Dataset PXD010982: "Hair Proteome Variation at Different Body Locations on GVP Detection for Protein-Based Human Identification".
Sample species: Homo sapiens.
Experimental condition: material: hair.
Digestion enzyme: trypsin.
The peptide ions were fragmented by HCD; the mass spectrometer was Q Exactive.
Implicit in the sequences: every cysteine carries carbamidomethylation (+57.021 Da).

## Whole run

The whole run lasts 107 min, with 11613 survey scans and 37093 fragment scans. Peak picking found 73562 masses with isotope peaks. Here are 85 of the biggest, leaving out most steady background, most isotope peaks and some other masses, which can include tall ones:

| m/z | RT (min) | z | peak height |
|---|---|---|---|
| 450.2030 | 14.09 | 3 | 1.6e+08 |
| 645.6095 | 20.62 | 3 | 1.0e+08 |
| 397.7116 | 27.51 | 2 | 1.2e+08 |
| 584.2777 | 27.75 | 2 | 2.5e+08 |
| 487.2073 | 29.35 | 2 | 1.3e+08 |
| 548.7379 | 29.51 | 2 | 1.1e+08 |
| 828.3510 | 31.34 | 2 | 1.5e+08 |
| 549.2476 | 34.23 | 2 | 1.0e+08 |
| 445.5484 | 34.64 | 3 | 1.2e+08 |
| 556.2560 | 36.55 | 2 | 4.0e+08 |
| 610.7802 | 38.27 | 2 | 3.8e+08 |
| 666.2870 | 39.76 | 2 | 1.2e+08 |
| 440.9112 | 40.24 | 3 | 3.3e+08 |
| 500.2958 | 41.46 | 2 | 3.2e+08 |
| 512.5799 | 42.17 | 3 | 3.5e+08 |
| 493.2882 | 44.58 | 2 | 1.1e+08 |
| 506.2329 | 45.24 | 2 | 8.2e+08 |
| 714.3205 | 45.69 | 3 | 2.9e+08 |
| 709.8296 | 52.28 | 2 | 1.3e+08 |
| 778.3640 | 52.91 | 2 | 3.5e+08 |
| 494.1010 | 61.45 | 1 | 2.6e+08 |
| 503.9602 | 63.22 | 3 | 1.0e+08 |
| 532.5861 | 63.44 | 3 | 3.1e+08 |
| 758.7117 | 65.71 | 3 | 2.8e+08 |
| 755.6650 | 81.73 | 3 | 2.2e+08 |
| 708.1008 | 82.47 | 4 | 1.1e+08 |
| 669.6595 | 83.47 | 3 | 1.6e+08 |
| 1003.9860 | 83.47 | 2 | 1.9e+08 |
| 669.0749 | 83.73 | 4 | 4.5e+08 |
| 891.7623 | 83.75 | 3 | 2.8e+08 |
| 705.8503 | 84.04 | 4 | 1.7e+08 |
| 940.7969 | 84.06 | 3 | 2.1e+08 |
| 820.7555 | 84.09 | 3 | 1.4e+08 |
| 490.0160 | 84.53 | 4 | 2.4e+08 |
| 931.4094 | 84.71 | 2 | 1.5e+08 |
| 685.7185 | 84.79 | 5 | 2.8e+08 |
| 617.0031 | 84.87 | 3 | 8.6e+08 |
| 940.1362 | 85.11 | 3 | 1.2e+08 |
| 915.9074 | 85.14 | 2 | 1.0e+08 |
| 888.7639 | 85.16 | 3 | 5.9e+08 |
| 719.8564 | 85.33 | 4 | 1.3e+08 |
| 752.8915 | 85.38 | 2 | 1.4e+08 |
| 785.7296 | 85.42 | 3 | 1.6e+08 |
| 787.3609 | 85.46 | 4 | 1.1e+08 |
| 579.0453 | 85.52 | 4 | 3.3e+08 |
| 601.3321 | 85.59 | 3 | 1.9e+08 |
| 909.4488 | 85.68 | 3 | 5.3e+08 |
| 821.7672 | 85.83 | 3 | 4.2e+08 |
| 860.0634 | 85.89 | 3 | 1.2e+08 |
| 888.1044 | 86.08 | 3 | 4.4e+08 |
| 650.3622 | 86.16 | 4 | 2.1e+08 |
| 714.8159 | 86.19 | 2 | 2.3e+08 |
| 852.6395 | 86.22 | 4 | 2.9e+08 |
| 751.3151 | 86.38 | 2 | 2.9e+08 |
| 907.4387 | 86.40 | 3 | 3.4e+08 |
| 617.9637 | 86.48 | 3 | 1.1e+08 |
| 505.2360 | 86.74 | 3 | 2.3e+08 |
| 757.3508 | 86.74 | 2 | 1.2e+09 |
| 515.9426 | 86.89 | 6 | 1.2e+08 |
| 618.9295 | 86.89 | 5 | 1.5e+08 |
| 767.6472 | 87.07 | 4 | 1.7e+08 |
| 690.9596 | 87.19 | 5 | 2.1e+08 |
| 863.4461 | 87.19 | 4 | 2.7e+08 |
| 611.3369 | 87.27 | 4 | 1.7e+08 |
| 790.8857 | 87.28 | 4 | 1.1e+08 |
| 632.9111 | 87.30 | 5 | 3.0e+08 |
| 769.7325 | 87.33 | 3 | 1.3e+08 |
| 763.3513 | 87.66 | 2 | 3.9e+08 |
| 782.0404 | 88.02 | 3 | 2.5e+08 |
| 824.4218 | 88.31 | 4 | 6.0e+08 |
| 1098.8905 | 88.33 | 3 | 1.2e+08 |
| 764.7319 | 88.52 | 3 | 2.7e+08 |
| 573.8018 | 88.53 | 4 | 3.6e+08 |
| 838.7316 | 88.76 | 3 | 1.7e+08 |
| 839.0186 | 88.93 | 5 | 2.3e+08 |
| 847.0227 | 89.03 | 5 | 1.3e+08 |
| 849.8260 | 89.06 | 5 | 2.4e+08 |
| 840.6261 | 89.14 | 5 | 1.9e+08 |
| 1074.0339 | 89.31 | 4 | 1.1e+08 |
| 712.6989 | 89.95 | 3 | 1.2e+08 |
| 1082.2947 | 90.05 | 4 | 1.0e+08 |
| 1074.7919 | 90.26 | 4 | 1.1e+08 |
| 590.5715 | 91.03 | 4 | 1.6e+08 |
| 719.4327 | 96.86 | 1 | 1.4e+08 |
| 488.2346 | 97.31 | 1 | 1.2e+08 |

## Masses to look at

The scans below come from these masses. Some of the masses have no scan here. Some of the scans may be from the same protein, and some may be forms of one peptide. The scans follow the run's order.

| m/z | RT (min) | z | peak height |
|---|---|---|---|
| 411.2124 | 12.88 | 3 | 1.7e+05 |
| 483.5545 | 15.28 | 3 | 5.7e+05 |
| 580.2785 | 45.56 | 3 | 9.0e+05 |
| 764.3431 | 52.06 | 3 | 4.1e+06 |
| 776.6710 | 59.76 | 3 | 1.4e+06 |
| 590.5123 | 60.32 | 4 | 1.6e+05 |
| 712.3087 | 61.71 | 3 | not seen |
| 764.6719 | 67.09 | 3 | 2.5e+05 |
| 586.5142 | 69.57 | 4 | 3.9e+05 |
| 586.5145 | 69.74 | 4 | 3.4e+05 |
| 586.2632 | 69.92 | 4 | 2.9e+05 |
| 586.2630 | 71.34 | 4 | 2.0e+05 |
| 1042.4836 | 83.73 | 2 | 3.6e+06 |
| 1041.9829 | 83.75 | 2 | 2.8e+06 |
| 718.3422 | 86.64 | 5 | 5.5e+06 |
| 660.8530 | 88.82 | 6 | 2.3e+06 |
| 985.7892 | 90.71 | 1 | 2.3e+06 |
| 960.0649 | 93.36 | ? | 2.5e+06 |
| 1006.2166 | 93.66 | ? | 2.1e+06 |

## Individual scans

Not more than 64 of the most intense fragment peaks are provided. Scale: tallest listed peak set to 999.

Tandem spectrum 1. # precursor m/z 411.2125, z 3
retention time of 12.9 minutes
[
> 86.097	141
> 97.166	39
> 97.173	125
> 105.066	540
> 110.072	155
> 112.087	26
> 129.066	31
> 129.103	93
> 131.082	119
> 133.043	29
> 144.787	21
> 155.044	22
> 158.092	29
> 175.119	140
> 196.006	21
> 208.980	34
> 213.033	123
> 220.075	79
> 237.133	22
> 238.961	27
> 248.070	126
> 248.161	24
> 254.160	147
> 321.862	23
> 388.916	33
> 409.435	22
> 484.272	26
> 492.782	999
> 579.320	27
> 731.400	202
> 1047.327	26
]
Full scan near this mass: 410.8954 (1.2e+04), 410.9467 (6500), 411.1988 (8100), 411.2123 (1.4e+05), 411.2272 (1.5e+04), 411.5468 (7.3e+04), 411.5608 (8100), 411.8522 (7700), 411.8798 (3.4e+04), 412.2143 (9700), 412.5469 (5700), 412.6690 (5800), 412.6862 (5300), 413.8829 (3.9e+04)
ID: SCPRPTTGSLR
Match confidence: 60%
Fragment matches: y1 at 175.12; y7 at 731.40; y9++ at 492.78; b2 at 248.07; y1-NH3 at 158.09; y9-NH3++ at 484.27; a2 at 220.08; internal-PR at 254.16; imm(L/I) at 86.10; imm(R-NH3) at 112.09; imm(C(cam)) at 133.04

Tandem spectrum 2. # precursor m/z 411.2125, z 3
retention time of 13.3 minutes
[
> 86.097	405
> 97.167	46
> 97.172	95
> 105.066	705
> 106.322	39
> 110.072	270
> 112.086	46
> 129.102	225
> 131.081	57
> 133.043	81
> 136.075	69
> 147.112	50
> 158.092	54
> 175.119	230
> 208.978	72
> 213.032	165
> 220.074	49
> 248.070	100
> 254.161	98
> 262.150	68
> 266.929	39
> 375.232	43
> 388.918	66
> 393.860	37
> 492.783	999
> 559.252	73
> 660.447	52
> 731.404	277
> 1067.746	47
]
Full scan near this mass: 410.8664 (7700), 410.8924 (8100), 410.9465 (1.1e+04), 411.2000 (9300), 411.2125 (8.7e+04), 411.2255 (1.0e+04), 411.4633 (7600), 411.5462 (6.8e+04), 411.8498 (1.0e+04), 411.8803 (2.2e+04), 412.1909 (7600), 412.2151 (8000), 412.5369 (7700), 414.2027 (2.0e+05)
ID: SCPRPTTGSLR
Match confidence: 80%
Fragment matches: y1 at 175.12; y3 at 375.23; y7 at 731.40; y9++ at 492.78; b2 at 248.07; y1-NH3 at 158.09; a2 at 220.07; internal-PR at 254.16; imm(L/I) at 86.10; imm(R-NH3) at 112.09; imm(C(cam)) at 133.04

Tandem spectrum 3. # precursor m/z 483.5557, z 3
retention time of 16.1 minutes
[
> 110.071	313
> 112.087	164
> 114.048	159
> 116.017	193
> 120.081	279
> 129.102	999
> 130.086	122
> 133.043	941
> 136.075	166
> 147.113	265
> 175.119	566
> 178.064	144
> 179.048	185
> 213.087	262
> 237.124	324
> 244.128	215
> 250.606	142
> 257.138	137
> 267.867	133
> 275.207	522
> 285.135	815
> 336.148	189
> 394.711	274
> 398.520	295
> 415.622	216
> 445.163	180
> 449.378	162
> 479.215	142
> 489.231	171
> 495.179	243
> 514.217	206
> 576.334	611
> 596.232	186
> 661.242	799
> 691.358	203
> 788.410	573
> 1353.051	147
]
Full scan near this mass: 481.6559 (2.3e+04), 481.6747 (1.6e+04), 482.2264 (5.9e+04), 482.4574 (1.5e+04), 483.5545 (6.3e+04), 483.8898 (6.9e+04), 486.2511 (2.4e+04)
ID: HFCTN(deam)PDSVDKK
Match confidence: 90%
Fragment matches: y1 at 147.11; y2 at 275.21; y5 at 576.33; y6 at 691.36; y7 at 788.41; y7++ at 394.71; b2 at 285.14; b3 at 445.16; b5 at 661.24; y1-H2O at 129.10; y1-NH3 at 130.09; a2 at 257.14; internal-N(deam)P at 213.09; internal-DK at 244.13; internal-PDSVD at 514.22; imm(H) at 110.07; imm(F) at 120.08; imm(C(cam)) at 133.04

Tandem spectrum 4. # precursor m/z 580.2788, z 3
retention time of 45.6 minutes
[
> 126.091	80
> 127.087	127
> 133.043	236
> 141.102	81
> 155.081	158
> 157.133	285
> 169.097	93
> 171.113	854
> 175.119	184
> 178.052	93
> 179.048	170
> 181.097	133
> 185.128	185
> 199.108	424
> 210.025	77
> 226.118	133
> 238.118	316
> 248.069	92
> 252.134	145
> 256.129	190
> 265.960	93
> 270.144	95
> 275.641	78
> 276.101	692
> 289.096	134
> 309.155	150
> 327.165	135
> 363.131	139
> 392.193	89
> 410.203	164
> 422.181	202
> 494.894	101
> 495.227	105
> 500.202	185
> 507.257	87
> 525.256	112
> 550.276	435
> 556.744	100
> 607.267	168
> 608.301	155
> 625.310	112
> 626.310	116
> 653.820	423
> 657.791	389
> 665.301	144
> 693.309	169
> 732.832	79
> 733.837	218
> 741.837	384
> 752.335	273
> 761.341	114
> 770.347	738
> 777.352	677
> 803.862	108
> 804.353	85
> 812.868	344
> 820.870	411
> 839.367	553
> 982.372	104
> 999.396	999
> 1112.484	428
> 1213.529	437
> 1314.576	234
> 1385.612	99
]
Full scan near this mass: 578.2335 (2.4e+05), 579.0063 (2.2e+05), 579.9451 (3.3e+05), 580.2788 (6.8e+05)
ID: LASCGSLLCRPTCSR via the M+1 peak
Match confidence: 99%
Fragment matches: y1 at 175.12; y3 at 422.18; y8++ at 525.26; y10++ at 625.31; y11++ at 653.82; y12++ at 733.84; y13++ at 777.35; y14++ at 812.87; b2 at 185.13; b11++ at 608.30; y14-H2O++ at 803.86; y14-NH3++ at 804.35; a2 at 157.13; imm(C(cam)) at 133.04

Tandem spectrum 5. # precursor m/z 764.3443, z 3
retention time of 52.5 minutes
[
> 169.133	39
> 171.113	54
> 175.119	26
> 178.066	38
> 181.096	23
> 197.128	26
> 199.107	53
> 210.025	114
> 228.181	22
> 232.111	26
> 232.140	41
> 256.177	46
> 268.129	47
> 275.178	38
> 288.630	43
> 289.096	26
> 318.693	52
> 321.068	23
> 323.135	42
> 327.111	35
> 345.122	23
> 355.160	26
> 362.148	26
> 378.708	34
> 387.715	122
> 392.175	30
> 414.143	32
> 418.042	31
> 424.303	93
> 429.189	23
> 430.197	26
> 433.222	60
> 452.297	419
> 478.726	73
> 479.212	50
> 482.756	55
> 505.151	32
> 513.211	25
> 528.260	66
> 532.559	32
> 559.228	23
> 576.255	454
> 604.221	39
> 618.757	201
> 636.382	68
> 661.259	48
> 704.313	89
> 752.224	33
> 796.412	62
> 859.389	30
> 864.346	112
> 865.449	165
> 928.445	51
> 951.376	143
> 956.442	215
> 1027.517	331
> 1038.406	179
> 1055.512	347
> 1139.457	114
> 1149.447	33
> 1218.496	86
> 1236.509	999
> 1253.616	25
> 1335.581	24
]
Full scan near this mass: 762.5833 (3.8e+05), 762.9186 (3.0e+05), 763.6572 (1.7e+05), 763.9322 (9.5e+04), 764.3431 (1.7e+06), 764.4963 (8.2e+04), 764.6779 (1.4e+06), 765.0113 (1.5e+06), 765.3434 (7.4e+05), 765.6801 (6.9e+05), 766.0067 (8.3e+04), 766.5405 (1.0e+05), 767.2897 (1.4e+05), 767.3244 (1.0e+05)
ID: RVPVPSCCVPTSSCQPSCGR
Match confidence: 99%
Fragment matches: y1 at 175.12; y2 at 232.14; y3 at 392.18; y5 at 576.26; y5++ at 288.63; y6 at 704.31; y7 at 864.35; y8 at 951.38; y9 at 1038.41; y10 at 1139.46; y11 at 1236.51; y11++ at 618.76; y12 at 1335.58; b2 at 256.18; b4 at 452.30; b5++ at 275.18; b6 at 636.38; b6++ at 318.69; b7 at 796.41; b8 at 956.44; b8++ at 478.73; b9 at 1055.51; b9++ at 528.26; b11 at 1253.62; y5-NH3 at 559.23; y11-H2O at 1218.50; a2 at 228.18; a4 at 424.30; a8 at 928.45; a9 at 1027.52; internal-VP-CO at 169.13; internal-PT-CO at 171.11; internal-PT-H2O at 181.10; internal-VP at 197.13; internal-PT at 199.11; internal-CQ at 289.10; internal-CC at 321.07; internal-PSC-H2O at 327.11; internal-PSC at 345.12; internal-PSCC at 505.15; internal-PSCCV at 604.22; internal-PTSSCQ at 661.26

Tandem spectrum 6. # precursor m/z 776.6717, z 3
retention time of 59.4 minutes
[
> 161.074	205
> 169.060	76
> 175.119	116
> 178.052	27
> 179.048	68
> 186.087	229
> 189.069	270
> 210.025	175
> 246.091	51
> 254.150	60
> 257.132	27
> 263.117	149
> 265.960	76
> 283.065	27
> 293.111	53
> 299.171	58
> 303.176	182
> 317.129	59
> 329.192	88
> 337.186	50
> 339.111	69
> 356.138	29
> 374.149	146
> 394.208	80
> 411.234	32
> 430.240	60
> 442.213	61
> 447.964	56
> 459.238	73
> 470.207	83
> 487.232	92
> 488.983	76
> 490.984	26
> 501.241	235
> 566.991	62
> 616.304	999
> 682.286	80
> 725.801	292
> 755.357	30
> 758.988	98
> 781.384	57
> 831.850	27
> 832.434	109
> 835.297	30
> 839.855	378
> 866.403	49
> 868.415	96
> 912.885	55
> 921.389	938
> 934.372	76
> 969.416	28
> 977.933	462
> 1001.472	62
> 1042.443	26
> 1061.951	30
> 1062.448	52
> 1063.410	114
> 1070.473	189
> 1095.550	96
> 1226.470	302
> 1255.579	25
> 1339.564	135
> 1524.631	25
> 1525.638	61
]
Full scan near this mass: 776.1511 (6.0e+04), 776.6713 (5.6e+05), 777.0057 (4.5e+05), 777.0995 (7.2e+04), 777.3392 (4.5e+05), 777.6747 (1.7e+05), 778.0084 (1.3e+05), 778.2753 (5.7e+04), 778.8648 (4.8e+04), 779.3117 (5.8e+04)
ID: GMGQIYEVSSCDNRDPSEQR
Match confidence: 99%
Fragment matches: y1 at 175.12; y2 at 303.18; y5 at 616.30; y8 at 1001.47; y8++ at 501.24; y11++ at 682.29; y12++ at 725.80; y14++ at 839.86; y15++ at 921.39; y16++ at 977.93; y18++ at 1070.47; b2 at 189.07; b3 at 246.09; b4 at 374.15; b5 at 487.23; y15-NH3++ at 912.89; y16-NH3++ at 969.42; y18-NH3++ at 1061.95; b4-H2O at 356.14; b5-NH3 at 470.21; a2 at 161.07; a5 at 459.24; internal-GQ at 186.09; internal-YE at 293.11; internal-GQI at 299.17; internal-MGQ at 317.13; y18-NH3++ iso1 at 1062.45

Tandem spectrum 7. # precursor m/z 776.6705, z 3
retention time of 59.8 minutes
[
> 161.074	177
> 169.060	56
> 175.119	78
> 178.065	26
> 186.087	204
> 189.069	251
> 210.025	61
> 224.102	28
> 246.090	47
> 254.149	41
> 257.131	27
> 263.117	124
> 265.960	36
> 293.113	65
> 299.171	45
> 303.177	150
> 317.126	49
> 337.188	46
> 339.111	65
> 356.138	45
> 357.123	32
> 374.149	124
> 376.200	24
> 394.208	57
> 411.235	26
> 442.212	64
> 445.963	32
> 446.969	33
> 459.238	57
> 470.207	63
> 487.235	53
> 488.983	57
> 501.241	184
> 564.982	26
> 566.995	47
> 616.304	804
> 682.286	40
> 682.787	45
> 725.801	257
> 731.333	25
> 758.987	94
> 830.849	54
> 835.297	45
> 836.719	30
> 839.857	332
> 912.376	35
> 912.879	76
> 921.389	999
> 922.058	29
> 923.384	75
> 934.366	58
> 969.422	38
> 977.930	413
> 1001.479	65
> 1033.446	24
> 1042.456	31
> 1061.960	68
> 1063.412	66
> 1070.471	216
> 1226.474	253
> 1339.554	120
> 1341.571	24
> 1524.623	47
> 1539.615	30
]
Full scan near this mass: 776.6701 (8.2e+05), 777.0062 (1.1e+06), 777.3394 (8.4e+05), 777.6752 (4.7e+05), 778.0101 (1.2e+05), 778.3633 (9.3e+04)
The same precursor as scan 6 and at about the same time. Shared peaks include that scan's y8, y8++, y11++, y12++, y14++, y15++, y16++ and y18++.
ID: GMGQIYEVSSCDNRDPSEQR
Match confidence: 99%
Fragment matches: y1 at 175.12; y2 at 303.18; y5 at 616.30; y6 at 731.33; y8 at 1001.48; y8++ at 501.24; y11++ at 682.29; y12++ at 725.80; y14++ at 839.86; y15++ at 921.39; y16++ at 977.93; y18++ at 1070.47; b2 at 189.07; b3 at 246.09; b4 at 374.15; b5 at 487.24; y14-H2O++ at 830.85; y15-H2O++ at 912.38; y15-NH3++ at 912.88; y16-NH3++ at 969.42; y17-NH3++ at 1033.45; y18-NH3++ at 1061.96; b4-H2O at 356.14; b4-NH3 at 357.12; b5-NH3 at 470.21; a2 at 161.07; a5 at 459.24; internal-GQ at 186.09; internal-YE at 293.11; internal-GQI at 299.17; internal-MGQ at 317.13; y11++ iso1 at 682.79

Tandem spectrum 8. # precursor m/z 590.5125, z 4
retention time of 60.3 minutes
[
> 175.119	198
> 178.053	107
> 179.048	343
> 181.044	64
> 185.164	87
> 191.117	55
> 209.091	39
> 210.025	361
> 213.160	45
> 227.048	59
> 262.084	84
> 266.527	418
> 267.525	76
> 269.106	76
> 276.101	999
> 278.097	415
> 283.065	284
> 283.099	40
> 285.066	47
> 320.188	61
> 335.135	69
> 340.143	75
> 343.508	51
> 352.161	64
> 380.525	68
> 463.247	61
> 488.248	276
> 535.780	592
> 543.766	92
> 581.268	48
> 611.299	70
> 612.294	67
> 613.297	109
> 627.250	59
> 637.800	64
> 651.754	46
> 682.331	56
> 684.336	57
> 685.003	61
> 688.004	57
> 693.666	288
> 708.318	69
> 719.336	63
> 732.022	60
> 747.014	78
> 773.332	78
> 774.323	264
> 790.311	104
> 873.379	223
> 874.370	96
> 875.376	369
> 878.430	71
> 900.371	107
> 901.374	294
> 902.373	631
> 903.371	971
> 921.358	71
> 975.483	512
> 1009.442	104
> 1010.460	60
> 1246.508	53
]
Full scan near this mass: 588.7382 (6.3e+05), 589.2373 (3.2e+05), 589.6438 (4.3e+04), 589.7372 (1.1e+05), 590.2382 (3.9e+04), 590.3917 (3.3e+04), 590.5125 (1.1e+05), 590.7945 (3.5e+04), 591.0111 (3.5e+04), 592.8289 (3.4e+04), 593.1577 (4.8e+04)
ID: MHAVN(deam)GYM(ox)YGNQPGLNMCKR via the M+1 peak
Match confidence: 90%
Fragment matches: y1 at 175.12; y3 at 463.25; y5 at 708.32; y7 at 878.43; y8 at 975.48; y8++ at 488.25; y11++ at 637.80; y12++ at 719.34; b2 at 269.11; b3 at 340.14; b7 at 774.32; b8 at 921.36; y9-NH3++ at 543.77; b16-NH3++ at 874.37

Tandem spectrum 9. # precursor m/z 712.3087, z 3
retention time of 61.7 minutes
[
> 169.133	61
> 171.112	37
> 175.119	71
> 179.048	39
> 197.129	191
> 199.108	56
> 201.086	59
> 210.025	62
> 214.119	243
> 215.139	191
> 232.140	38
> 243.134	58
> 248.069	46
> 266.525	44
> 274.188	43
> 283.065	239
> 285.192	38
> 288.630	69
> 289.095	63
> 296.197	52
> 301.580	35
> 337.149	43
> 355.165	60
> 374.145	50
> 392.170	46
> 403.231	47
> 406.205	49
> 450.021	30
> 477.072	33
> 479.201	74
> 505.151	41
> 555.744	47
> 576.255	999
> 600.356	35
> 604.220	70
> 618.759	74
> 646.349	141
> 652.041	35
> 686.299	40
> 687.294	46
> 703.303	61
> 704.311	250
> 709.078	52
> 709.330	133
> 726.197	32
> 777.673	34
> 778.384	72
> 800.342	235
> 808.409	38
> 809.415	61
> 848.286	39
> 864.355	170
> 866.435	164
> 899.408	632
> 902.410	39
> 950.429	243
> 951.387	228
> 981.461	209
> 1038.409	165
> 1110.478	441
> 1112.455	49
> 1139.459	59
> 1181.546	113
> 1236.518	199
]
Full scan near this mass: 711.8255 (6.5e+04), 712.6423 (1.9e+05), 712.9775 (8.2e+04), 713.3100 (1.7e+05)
Compared with scan 5, this peptide measures about 156.11 Da lighter. Recurring here: scan 5's y5++, y6, y7, y8, y9, y10, y11 and y11++. Shifted by that mass: scan 5's b4 to 296.20 (b3 here), b8 to 800.34 (b7 here), b9 to 899.41 (b8 here).
ID: VPVPSCCVPTSSCQPSCGR
Match confidence: 99%
Fragment matches: y1 at 175.12; y2 at 232.14; y3 at 392.17; y4 at 479.20; y5 at 576.26; y5++ at 288.63; y6 at 704.31; y7 at 864.36; y8 at 951.39; y9 at 1038.41; y10 at 1139.46; y11 at 1236.52; y11++ at 618.76; b2 at 197.13; b3 at 296.20; b7 at 800.34; b8 at 899.41; y6-H2O at 686.30; y6-NH3 at 687.29; a2 at 169.13; internal-PT-CO at 171.11; internal-PT at 199.11; internal-SC at 248.07; internal-CQ at 289.10; internal-PSCC at 505.15; internal-PSCCV at 604.22

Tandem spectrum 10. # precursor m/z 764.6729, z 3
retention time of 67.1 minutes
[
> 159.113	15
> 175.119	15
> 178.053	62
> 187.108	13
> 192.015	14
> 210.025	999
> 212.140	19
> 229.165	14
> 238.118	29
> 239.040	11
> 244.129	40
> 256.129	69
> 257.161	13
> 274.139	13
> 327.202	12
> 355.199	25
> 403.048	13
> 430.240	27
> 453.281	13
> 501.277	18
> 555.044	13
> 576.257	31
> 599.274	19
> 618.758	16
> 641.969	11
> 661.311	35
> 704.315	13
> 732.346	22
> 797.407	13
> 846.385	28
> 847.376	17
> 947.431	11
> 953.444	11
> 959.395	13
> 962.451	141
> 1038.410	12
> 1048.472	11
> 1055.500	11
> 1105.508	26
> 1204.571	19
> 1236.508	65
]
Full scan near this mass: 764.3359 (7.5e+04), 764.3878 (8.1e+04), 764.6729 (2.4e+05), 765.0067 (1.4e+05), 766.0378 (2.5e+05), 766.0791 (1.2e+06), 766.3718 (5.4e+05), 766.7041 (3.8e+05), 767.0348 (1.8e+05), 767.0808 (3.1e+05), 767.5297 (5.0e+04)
ID: R(cit)VPVPSCCVPTSSCQPSCGR
Match confidence: 35%
Fragment matches: y1 at 175.12; y5 at 576.26; y6 at 704.32; y9 at 1038.41; y11 at 1236.51; y11++ at 618.76; b2 at 257.16; b4 at 453.28; a2 at 229.17

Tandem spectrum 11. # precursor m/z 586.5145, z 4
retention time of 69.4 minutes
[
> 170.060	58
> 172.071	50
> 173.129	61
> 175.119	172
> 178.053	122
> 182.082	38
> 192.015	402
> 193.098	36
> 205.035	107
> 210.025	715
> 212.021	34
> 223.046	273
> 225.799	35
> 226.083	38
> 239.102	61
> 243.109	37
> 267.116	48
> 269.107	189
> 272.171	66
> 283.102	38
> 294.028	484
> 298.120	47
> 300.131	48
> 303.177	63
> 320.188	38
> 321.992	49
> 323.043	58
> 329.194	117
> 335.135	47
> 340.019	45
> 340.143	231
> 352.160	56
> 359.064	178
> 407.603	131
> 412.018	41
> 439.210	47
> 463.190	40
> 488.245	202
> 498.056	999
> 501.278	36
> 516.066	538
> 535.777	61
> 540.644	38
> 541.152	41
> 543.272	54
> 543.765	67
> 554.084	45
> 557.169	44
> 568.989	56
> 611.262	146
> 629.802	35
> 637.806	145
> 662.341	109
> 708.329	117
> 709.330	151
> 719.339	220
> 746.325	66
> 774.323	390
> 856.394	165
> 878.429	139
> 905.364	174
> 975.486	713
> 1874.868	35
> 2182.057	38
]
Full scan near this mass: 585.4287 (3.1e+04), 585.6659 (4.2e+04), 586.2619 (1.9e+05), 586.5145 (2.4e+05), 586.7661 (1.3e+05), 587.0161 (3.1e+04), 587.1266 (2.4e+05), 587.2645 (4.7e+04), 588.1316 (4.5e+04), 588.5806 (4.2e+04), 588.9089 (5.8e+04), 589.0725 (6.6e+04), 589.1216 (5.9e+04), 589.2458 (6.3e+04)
ID: MHAVN(deam)GYMYGNQPGLNMCKR via the M+1 peak
Match confidence: 90%
Fragment matches: y1 at 175.12; y5 at 708.33; y7 at 878.43; y8 at 975.49; y8++ at 488.25; y11++ at 637.81; y12++ at 719.34; b2 at 269.11; b3 at 340.14; b4 at 439.21; b6 at 611.26; b7 at 774.32; b8 at 905.36; y9-NH3++ at 543.77; a7 at 746.33; internal-GNQ at 300.13; internal-YGN at 335.14; internal-YGNQ at 463.19; y5 iso1 at 709.33

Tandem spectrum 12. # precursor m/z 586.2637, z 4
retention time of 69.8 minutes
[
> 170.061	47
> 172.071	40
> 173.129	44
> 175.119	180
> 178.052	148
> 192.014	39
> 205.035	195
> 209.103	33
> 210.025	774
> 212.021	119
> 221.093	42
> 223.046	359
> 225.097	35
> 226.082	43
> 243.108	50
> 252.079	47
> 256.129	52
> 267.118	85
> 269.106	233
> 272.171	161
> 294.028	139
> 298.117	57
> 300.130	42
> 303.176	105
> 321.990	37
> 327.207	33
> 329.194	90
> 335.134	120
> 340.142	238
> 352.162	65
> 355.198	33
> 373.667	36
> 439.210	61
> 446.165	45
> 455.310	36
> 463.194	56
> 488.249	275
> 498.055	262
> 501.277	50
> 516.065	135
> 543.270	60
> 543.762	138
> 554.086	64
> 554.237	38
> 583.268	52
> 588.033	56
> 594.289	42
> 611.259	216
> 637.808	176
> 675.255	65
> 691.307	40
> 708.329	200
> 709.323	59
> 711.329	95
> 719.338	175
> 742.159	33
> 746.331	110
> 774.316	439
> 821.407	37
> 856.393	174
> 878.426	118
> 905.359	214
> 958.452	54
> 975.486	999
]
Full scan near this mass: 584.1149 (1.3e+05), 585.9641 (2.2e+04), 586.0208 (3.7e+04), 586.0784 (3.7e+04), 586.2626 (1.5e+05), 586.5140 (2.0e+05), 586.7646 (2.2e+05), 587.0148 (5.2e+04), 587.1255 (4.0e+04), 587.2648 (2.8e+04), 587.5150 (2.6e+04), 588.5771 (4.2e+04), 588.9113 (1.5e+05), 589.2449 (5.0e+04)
ID: MHAVN(deam)GYMYGNQPGLNMCKR
Match confidence: 99%
Fragment matches: y1 at 175.12; y4 at 594.29; y5 at 708.33; y6 at 821.41; y7 at 878.43; y8 at 975.49; y8++ at 488.25; y11++ at 637.81; y12++ at 719.34; b2 at 269.11; b3 at 340.14; b4 at 439.21; b5 at 554.24; b6 at 611.26; b7 at 774.32; b8 at 905.36; y5-NH3 at 691.31; y8-NH3 at 958.45; y9-NH3++ at 543.76; a6 at 583.27; a7 at 746.33; internal-GN at 172.07; internal-HA at 209.10; internal-GY at 221.09; internal-NQ at 243.11; internal-GNQ at 300.13; internal-YGN at 335.13; internal-YGNQ at 463.19

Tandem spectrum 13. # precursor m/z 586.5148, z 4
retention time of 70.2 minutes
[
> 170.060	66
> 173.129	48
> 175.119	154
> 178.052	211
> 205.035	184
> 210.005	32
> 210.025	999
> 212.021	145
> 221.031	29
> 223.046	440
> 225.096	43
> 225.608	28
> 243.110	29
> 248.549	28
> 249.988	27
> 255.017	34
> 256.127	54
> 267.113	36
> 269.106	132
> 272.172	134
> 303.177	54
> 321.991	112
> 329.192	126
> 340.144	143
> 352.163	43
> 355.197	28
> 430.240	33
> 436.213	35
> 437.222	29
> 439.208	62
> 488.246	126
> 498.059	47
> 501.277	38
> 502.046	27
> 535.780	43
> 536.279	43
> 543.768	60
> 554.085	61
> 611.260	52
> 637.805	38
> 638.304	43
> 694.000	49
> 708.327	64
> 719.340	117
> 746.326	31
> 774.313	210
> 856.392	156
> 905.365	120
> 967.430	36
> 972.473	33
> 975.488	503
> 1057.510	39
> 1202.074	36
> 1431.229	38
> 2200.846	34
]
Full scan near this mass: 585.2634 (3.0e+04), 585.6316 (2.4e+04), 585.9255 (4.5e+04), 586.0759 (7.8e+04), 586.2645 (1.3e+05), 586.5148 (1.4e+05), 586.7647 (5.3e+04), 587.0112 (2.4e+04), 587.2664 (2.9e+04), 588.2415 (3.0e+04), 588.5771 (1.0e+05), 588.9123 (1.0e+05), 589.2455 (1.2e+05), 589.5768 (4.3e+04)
ID: MHAVN(deam)GYMYGNQPGLNMCKR via the M+1 peak
Match confidence: 90%
Fragment matches: y1 at 175.12; y5 at 708.33; y8 at 975.49; y8++ at 488.25; y11++ at 637.81; y12++ at 719.34; b2 at 269.11; b3 at 340.14; b4 at 439.21; b6 at 611.26; b8 at 905.37; y9-NH3++ at 543.77; y11++ iso1 at 638.30

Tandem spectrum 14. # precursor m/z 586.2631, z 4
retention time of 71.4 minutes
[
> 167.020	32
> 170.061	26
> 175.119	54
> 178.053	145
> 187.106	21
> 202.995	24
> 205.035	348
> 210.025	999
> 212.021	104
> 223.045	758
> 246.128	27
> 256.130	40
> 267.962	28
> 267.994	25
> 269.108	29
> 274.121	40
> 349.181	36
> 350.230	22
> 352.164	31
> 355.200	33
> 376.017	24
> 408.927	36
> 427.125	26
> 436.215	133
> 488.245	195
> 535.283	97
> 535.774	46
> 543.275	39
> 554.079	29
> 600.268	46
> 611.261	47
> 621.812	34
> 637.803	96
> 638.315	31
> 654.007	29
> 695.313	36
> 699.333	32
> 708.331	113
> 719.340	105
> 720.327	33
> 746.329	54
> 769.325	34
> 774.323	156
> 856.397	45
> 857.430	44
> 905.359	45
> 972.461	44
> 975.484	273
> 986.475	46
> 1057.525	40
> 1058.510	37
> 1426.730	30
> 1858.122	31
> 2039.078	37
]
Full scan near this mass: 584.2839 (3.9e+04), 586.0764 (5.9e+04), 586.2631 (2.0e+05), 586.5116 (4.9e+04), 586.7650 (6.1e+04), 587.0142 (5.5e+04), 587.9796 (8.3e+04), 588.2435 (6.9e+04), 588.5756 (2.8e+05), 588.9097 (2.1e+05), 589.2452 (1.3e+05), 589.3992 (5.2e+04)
Same precursor as scan 12, but 2 min later. Recurring here: that scan's b7, b8, y1, y5, y8, y8++, y11++ and y12++.
ID: MHAVN(deam)GYMYGNQPGLNMCKR
Match confidence: 85%
Fragment matches: y1 at 175.12; y5 at 708.33; y8 at 975.48; y8++ at 488.25; y11++ at 637.80; y12++ at 719.34; b2 at 269.11; b6 at 611.26; b7 at 774.32; b8 at 905.36; a7 at 746.33

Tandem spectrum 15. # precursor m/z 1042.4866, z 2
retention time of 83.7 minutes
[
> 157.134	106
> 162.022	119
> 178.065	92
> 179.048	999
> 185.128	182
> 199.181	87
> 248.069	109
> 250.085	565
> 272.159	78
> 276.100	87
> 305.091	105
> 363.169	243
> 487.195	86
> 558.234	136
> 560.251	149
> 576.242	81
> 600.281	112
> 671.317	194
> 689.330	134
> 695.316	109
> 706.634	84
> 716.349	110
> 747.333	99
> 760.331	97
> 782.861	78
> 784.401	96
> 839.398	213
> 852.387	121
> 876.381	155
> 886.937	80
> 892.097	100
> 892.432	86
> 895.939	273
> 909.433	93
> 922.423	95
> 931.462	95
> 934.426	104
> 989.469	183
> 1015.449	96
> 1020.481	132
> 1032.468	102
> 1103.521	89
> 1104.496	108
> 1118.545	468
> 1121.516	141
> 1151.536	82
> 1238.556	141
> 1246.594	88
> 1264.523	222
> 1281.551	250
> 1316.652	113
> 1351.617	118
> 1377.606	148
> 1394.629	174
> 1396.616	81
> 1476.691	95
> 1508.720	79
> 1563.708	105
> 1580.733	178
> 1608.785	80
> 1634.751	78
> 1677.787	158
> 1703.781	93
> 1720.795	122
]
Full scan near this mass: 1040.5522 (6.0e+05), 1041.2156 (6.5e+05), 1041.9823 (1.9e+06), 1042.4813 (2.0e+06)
ID: LASCGSLLCRPTCSRLAC via the M+2 peak
Match confidence: 90%
Fragment matches: y1 at 179.05; y2 at 250.09; y3 at 363.17; b2 at 185.13; b3 at 272.16; b6 at 576.24; b7 at 689.33; b10 at 1118.55; b12 at 1316.65; b13 at 1476.69; b14 at 1563.71; y9-NH3 at 1103.52; b6-H2O at 558.23; b7-H2O at 671.32; b8-H2O at 784.40; a2 at 157.13; internal-SCG at 305.09

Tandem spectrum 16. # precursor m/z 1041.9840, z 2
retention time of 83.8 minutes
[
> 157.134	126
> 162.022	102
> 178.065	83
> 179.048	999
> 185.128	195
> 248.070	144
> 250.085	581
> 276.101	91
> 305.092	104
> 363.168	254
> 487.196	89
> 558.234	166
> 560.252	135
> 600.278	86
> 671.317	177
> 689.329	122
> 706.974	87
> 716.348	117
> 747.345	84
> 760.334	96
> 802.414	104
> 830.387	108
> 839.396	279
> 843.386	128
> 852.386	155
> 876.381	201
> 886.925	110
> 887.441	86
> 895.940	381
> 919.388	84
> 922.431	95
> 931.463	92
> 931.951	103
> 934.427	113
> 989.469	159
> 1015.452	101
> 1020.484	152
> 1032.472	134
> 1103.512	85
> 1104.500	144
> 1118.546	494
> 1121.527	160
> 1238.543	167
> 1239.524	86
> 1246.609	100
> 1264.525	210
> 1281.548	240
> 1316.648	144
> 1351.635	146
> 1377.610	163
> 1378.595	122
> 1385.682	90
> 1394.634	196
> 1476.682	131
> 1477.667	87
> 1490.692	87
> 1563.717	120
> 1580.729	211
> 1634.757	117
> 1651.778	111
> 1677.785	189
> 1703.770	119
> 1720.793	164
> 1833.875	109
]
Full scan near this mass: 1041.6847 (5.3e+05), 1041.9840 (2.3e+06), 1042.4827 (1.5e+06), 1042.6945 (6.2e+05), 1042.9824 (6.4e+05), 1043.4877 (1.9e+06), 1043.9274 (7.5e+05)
ID: LASCGSLLCRPTCSR(cit)LAC
Match confidence: 90%
Fragment matches: y1 at 179.05; y2 at 250.09; y3 at 363.17; y9 at 1121.53; y10 at 1281.55; y11 at 1394.63; y14 at 1651.78; b2 at 185.13; b7 at 689.33; b8 at 802.41; b10 at 1118.55; b12 at 1316.65; b13 at 1476.68; b14 at 1563.72; b15 at 1720.79; b16 at 1833.88; y9-H2O at 1103.51; y9-NH3 at 1104.50; y10-NH3 at 1264.53; y11-NH3 at 1377.61; y12-NH3 at 1490.69; y14-NH3 at 1634.76; b6-H2O at 558.23; b7-H2O at 671.32; b15-NH3 at 1703.77; b15-NH3++ at 852.39; a2 at 157.13; internal-SC at 248.07; internal-SCG at 305.09

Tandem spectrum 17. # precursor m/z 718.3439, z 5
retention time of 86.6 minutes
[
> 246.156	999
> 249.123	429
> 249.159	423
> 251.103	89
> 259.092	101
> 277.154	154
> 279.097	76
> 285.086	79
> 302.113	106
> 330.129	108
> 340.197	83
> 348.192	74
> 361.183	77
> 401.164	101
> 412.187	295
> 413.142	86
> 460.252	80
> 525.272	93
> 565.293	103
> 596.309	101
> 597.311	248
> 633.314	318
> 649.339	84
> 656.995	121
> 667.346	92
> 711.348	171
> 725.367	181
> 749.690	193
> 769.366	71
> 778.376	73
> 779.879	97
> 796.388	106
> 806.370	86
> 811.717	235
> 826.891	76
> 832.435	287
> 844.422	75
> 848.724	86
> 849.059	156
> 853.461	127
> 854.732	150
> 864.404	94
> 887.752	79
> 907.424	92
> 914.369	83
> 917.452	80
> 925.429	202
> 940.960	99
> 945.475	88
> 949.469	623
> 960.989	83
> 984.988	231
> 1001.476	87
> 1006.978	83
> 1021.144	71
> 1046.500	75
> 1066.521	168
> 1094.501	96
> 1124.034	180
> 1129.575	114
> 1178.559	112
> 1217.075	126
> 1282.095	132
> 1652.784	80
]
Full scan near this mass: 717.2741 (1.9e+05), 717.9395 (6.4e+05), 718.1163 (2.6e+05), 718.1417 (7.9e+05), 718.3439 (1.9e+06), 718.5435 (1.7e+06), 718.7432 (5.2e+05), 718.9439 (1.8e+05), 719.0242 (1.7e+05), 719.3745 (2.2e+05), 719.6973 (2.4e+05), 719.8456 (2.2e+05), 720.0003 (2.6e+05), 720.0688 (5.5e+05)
ID: TFYIAAEEVEWDYAPNKNWEFEKQHVDAR via the M+2 peak
Match confidence: 99%
Fragment matches: y2 at 246.16; y3 at 361.18; y4 at 460.25; y5 at 597.31; y6 at 725.37; y7 at 853.46; y9 at 1129.58; y9++ at 565.29; y12++ at 779.88; y15++ at 949.47; y15+++ at 633.31; y16++ at 984.99; y16+++ at 657.00; y17++ at 1066.52; y17+++ at 711.35; y18++ at 1124.03; y18+++ at 749.69; y19++ at 1217.08; y19+++ at 811.72; y20+++ at 854.73; y21+++ at 887.75; y25+++ at 1021.14; b2 at 249.12; b3 at 412.19; b4 at 525.27; b5 at 596.31; b6 at 667.35; b7 at 796.39; b8 at 925.43; y15-NH3++ at 940.96; b6-H2O at 649.34; b7-H2O at 778.38; b8-H2O at 907.42; internal-YI-CO at 249.16; internal-DY-CO at 251.10; internal-EE at 259.09; internal-YI at 277.15; internal-DY at 279.10; internal-WD at 302.11; internal-AEE at 330.13; internal-PNK at 340.20; internal-YIA at 348.19; internal-AAEE at 401.16; internal-PNKNWE at 769.37

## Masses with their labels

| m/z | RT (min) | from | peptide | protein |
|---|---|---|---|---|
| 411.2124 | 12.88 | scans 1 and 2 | SCPRPTTGSLR (uncertain) | KRT25 (or a close relative), if the peptide is right |
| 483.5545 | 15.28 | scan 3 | HFCTN(deam)PDSVDKK | HEPHL1 |
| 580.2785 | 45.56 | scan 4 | LASCGSLLCRPTCSR via the M+1 peak | KRTAP10-12 (or a close relative) |
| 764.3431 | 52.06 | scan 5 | RVPVPSCCVPTSSCQPSCGR | KRTAP10-12 (or a close relative) |
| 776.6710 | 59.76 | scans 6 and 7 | GMGQIYEVSSCDNRDPSEQR | HEPHL1 |
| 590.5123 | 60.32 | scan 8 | MHAVN(deam)GYM(ox)YGNQPGLNMCKR via the M+1 peak | HEPHL1 |
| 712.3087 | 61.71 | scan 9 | VPVPSCCVPTSSCQPSCGR | KRTAP10-12 (or a close relative) |
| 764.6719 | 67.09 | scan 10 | R(cit)VPVPSCCVPTSSCQPSCGR (only a guess) | KRTAP10-12 (or a close relative), if the peptide is right |
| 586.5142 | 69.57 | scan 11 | MHAVN(deam)GYMYGNQPGLNMCKR via the M+1 peak | HEPHL1 |
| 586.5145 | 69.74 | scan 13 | MHAVN(deam)GYMYGNQPGLNMCKR via the M+1 peak | HEPHL1 |
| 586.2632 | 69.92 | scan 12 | MHAVN(deam)GYMYGNQPGLNMCKR | HEPHL1 |
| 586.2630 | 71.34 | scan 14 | MHAVN(deam)GYMYGNQPGLNMCKR | HEPHL1 |
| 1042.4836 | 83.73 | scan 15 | LASCGSLLCRPTCSRLAC via the M+2 peak | KRTAP10-12 (or a close relative) |
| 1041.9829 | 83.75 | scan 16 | LASCGSLLCRPTCSR(cit)LAC | KRTAP10-12 (or a close relative) |
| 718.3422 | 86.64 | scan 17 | TFYIAAEEVEWDYAPNKNWEFEKQHVDAR via the M+2 peak | HEPHL1 |
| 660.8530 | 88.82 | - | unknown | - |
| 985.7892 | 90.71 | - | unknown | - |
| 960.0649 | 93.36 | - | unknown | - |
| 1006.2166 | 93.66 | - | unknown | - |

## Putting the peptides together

- Scans 3, 6, 7, 8, 11, 12, 13, 14 and 17: 4 peptides of Ferroxidase HEPHL1 (HEPHL1, Q6MZM0). These scans cover residues 247-258, 621-640, 709-728 and 734-762 of its 1159 residues.
- Scans 4, 5, 9, 15 and 16: 4 peptides of Keratin-associated protein 10-12 (KRTAP10-12, P60413). These scans cover residues 208-245 of its 245 residues. Scan 10 may belong here too.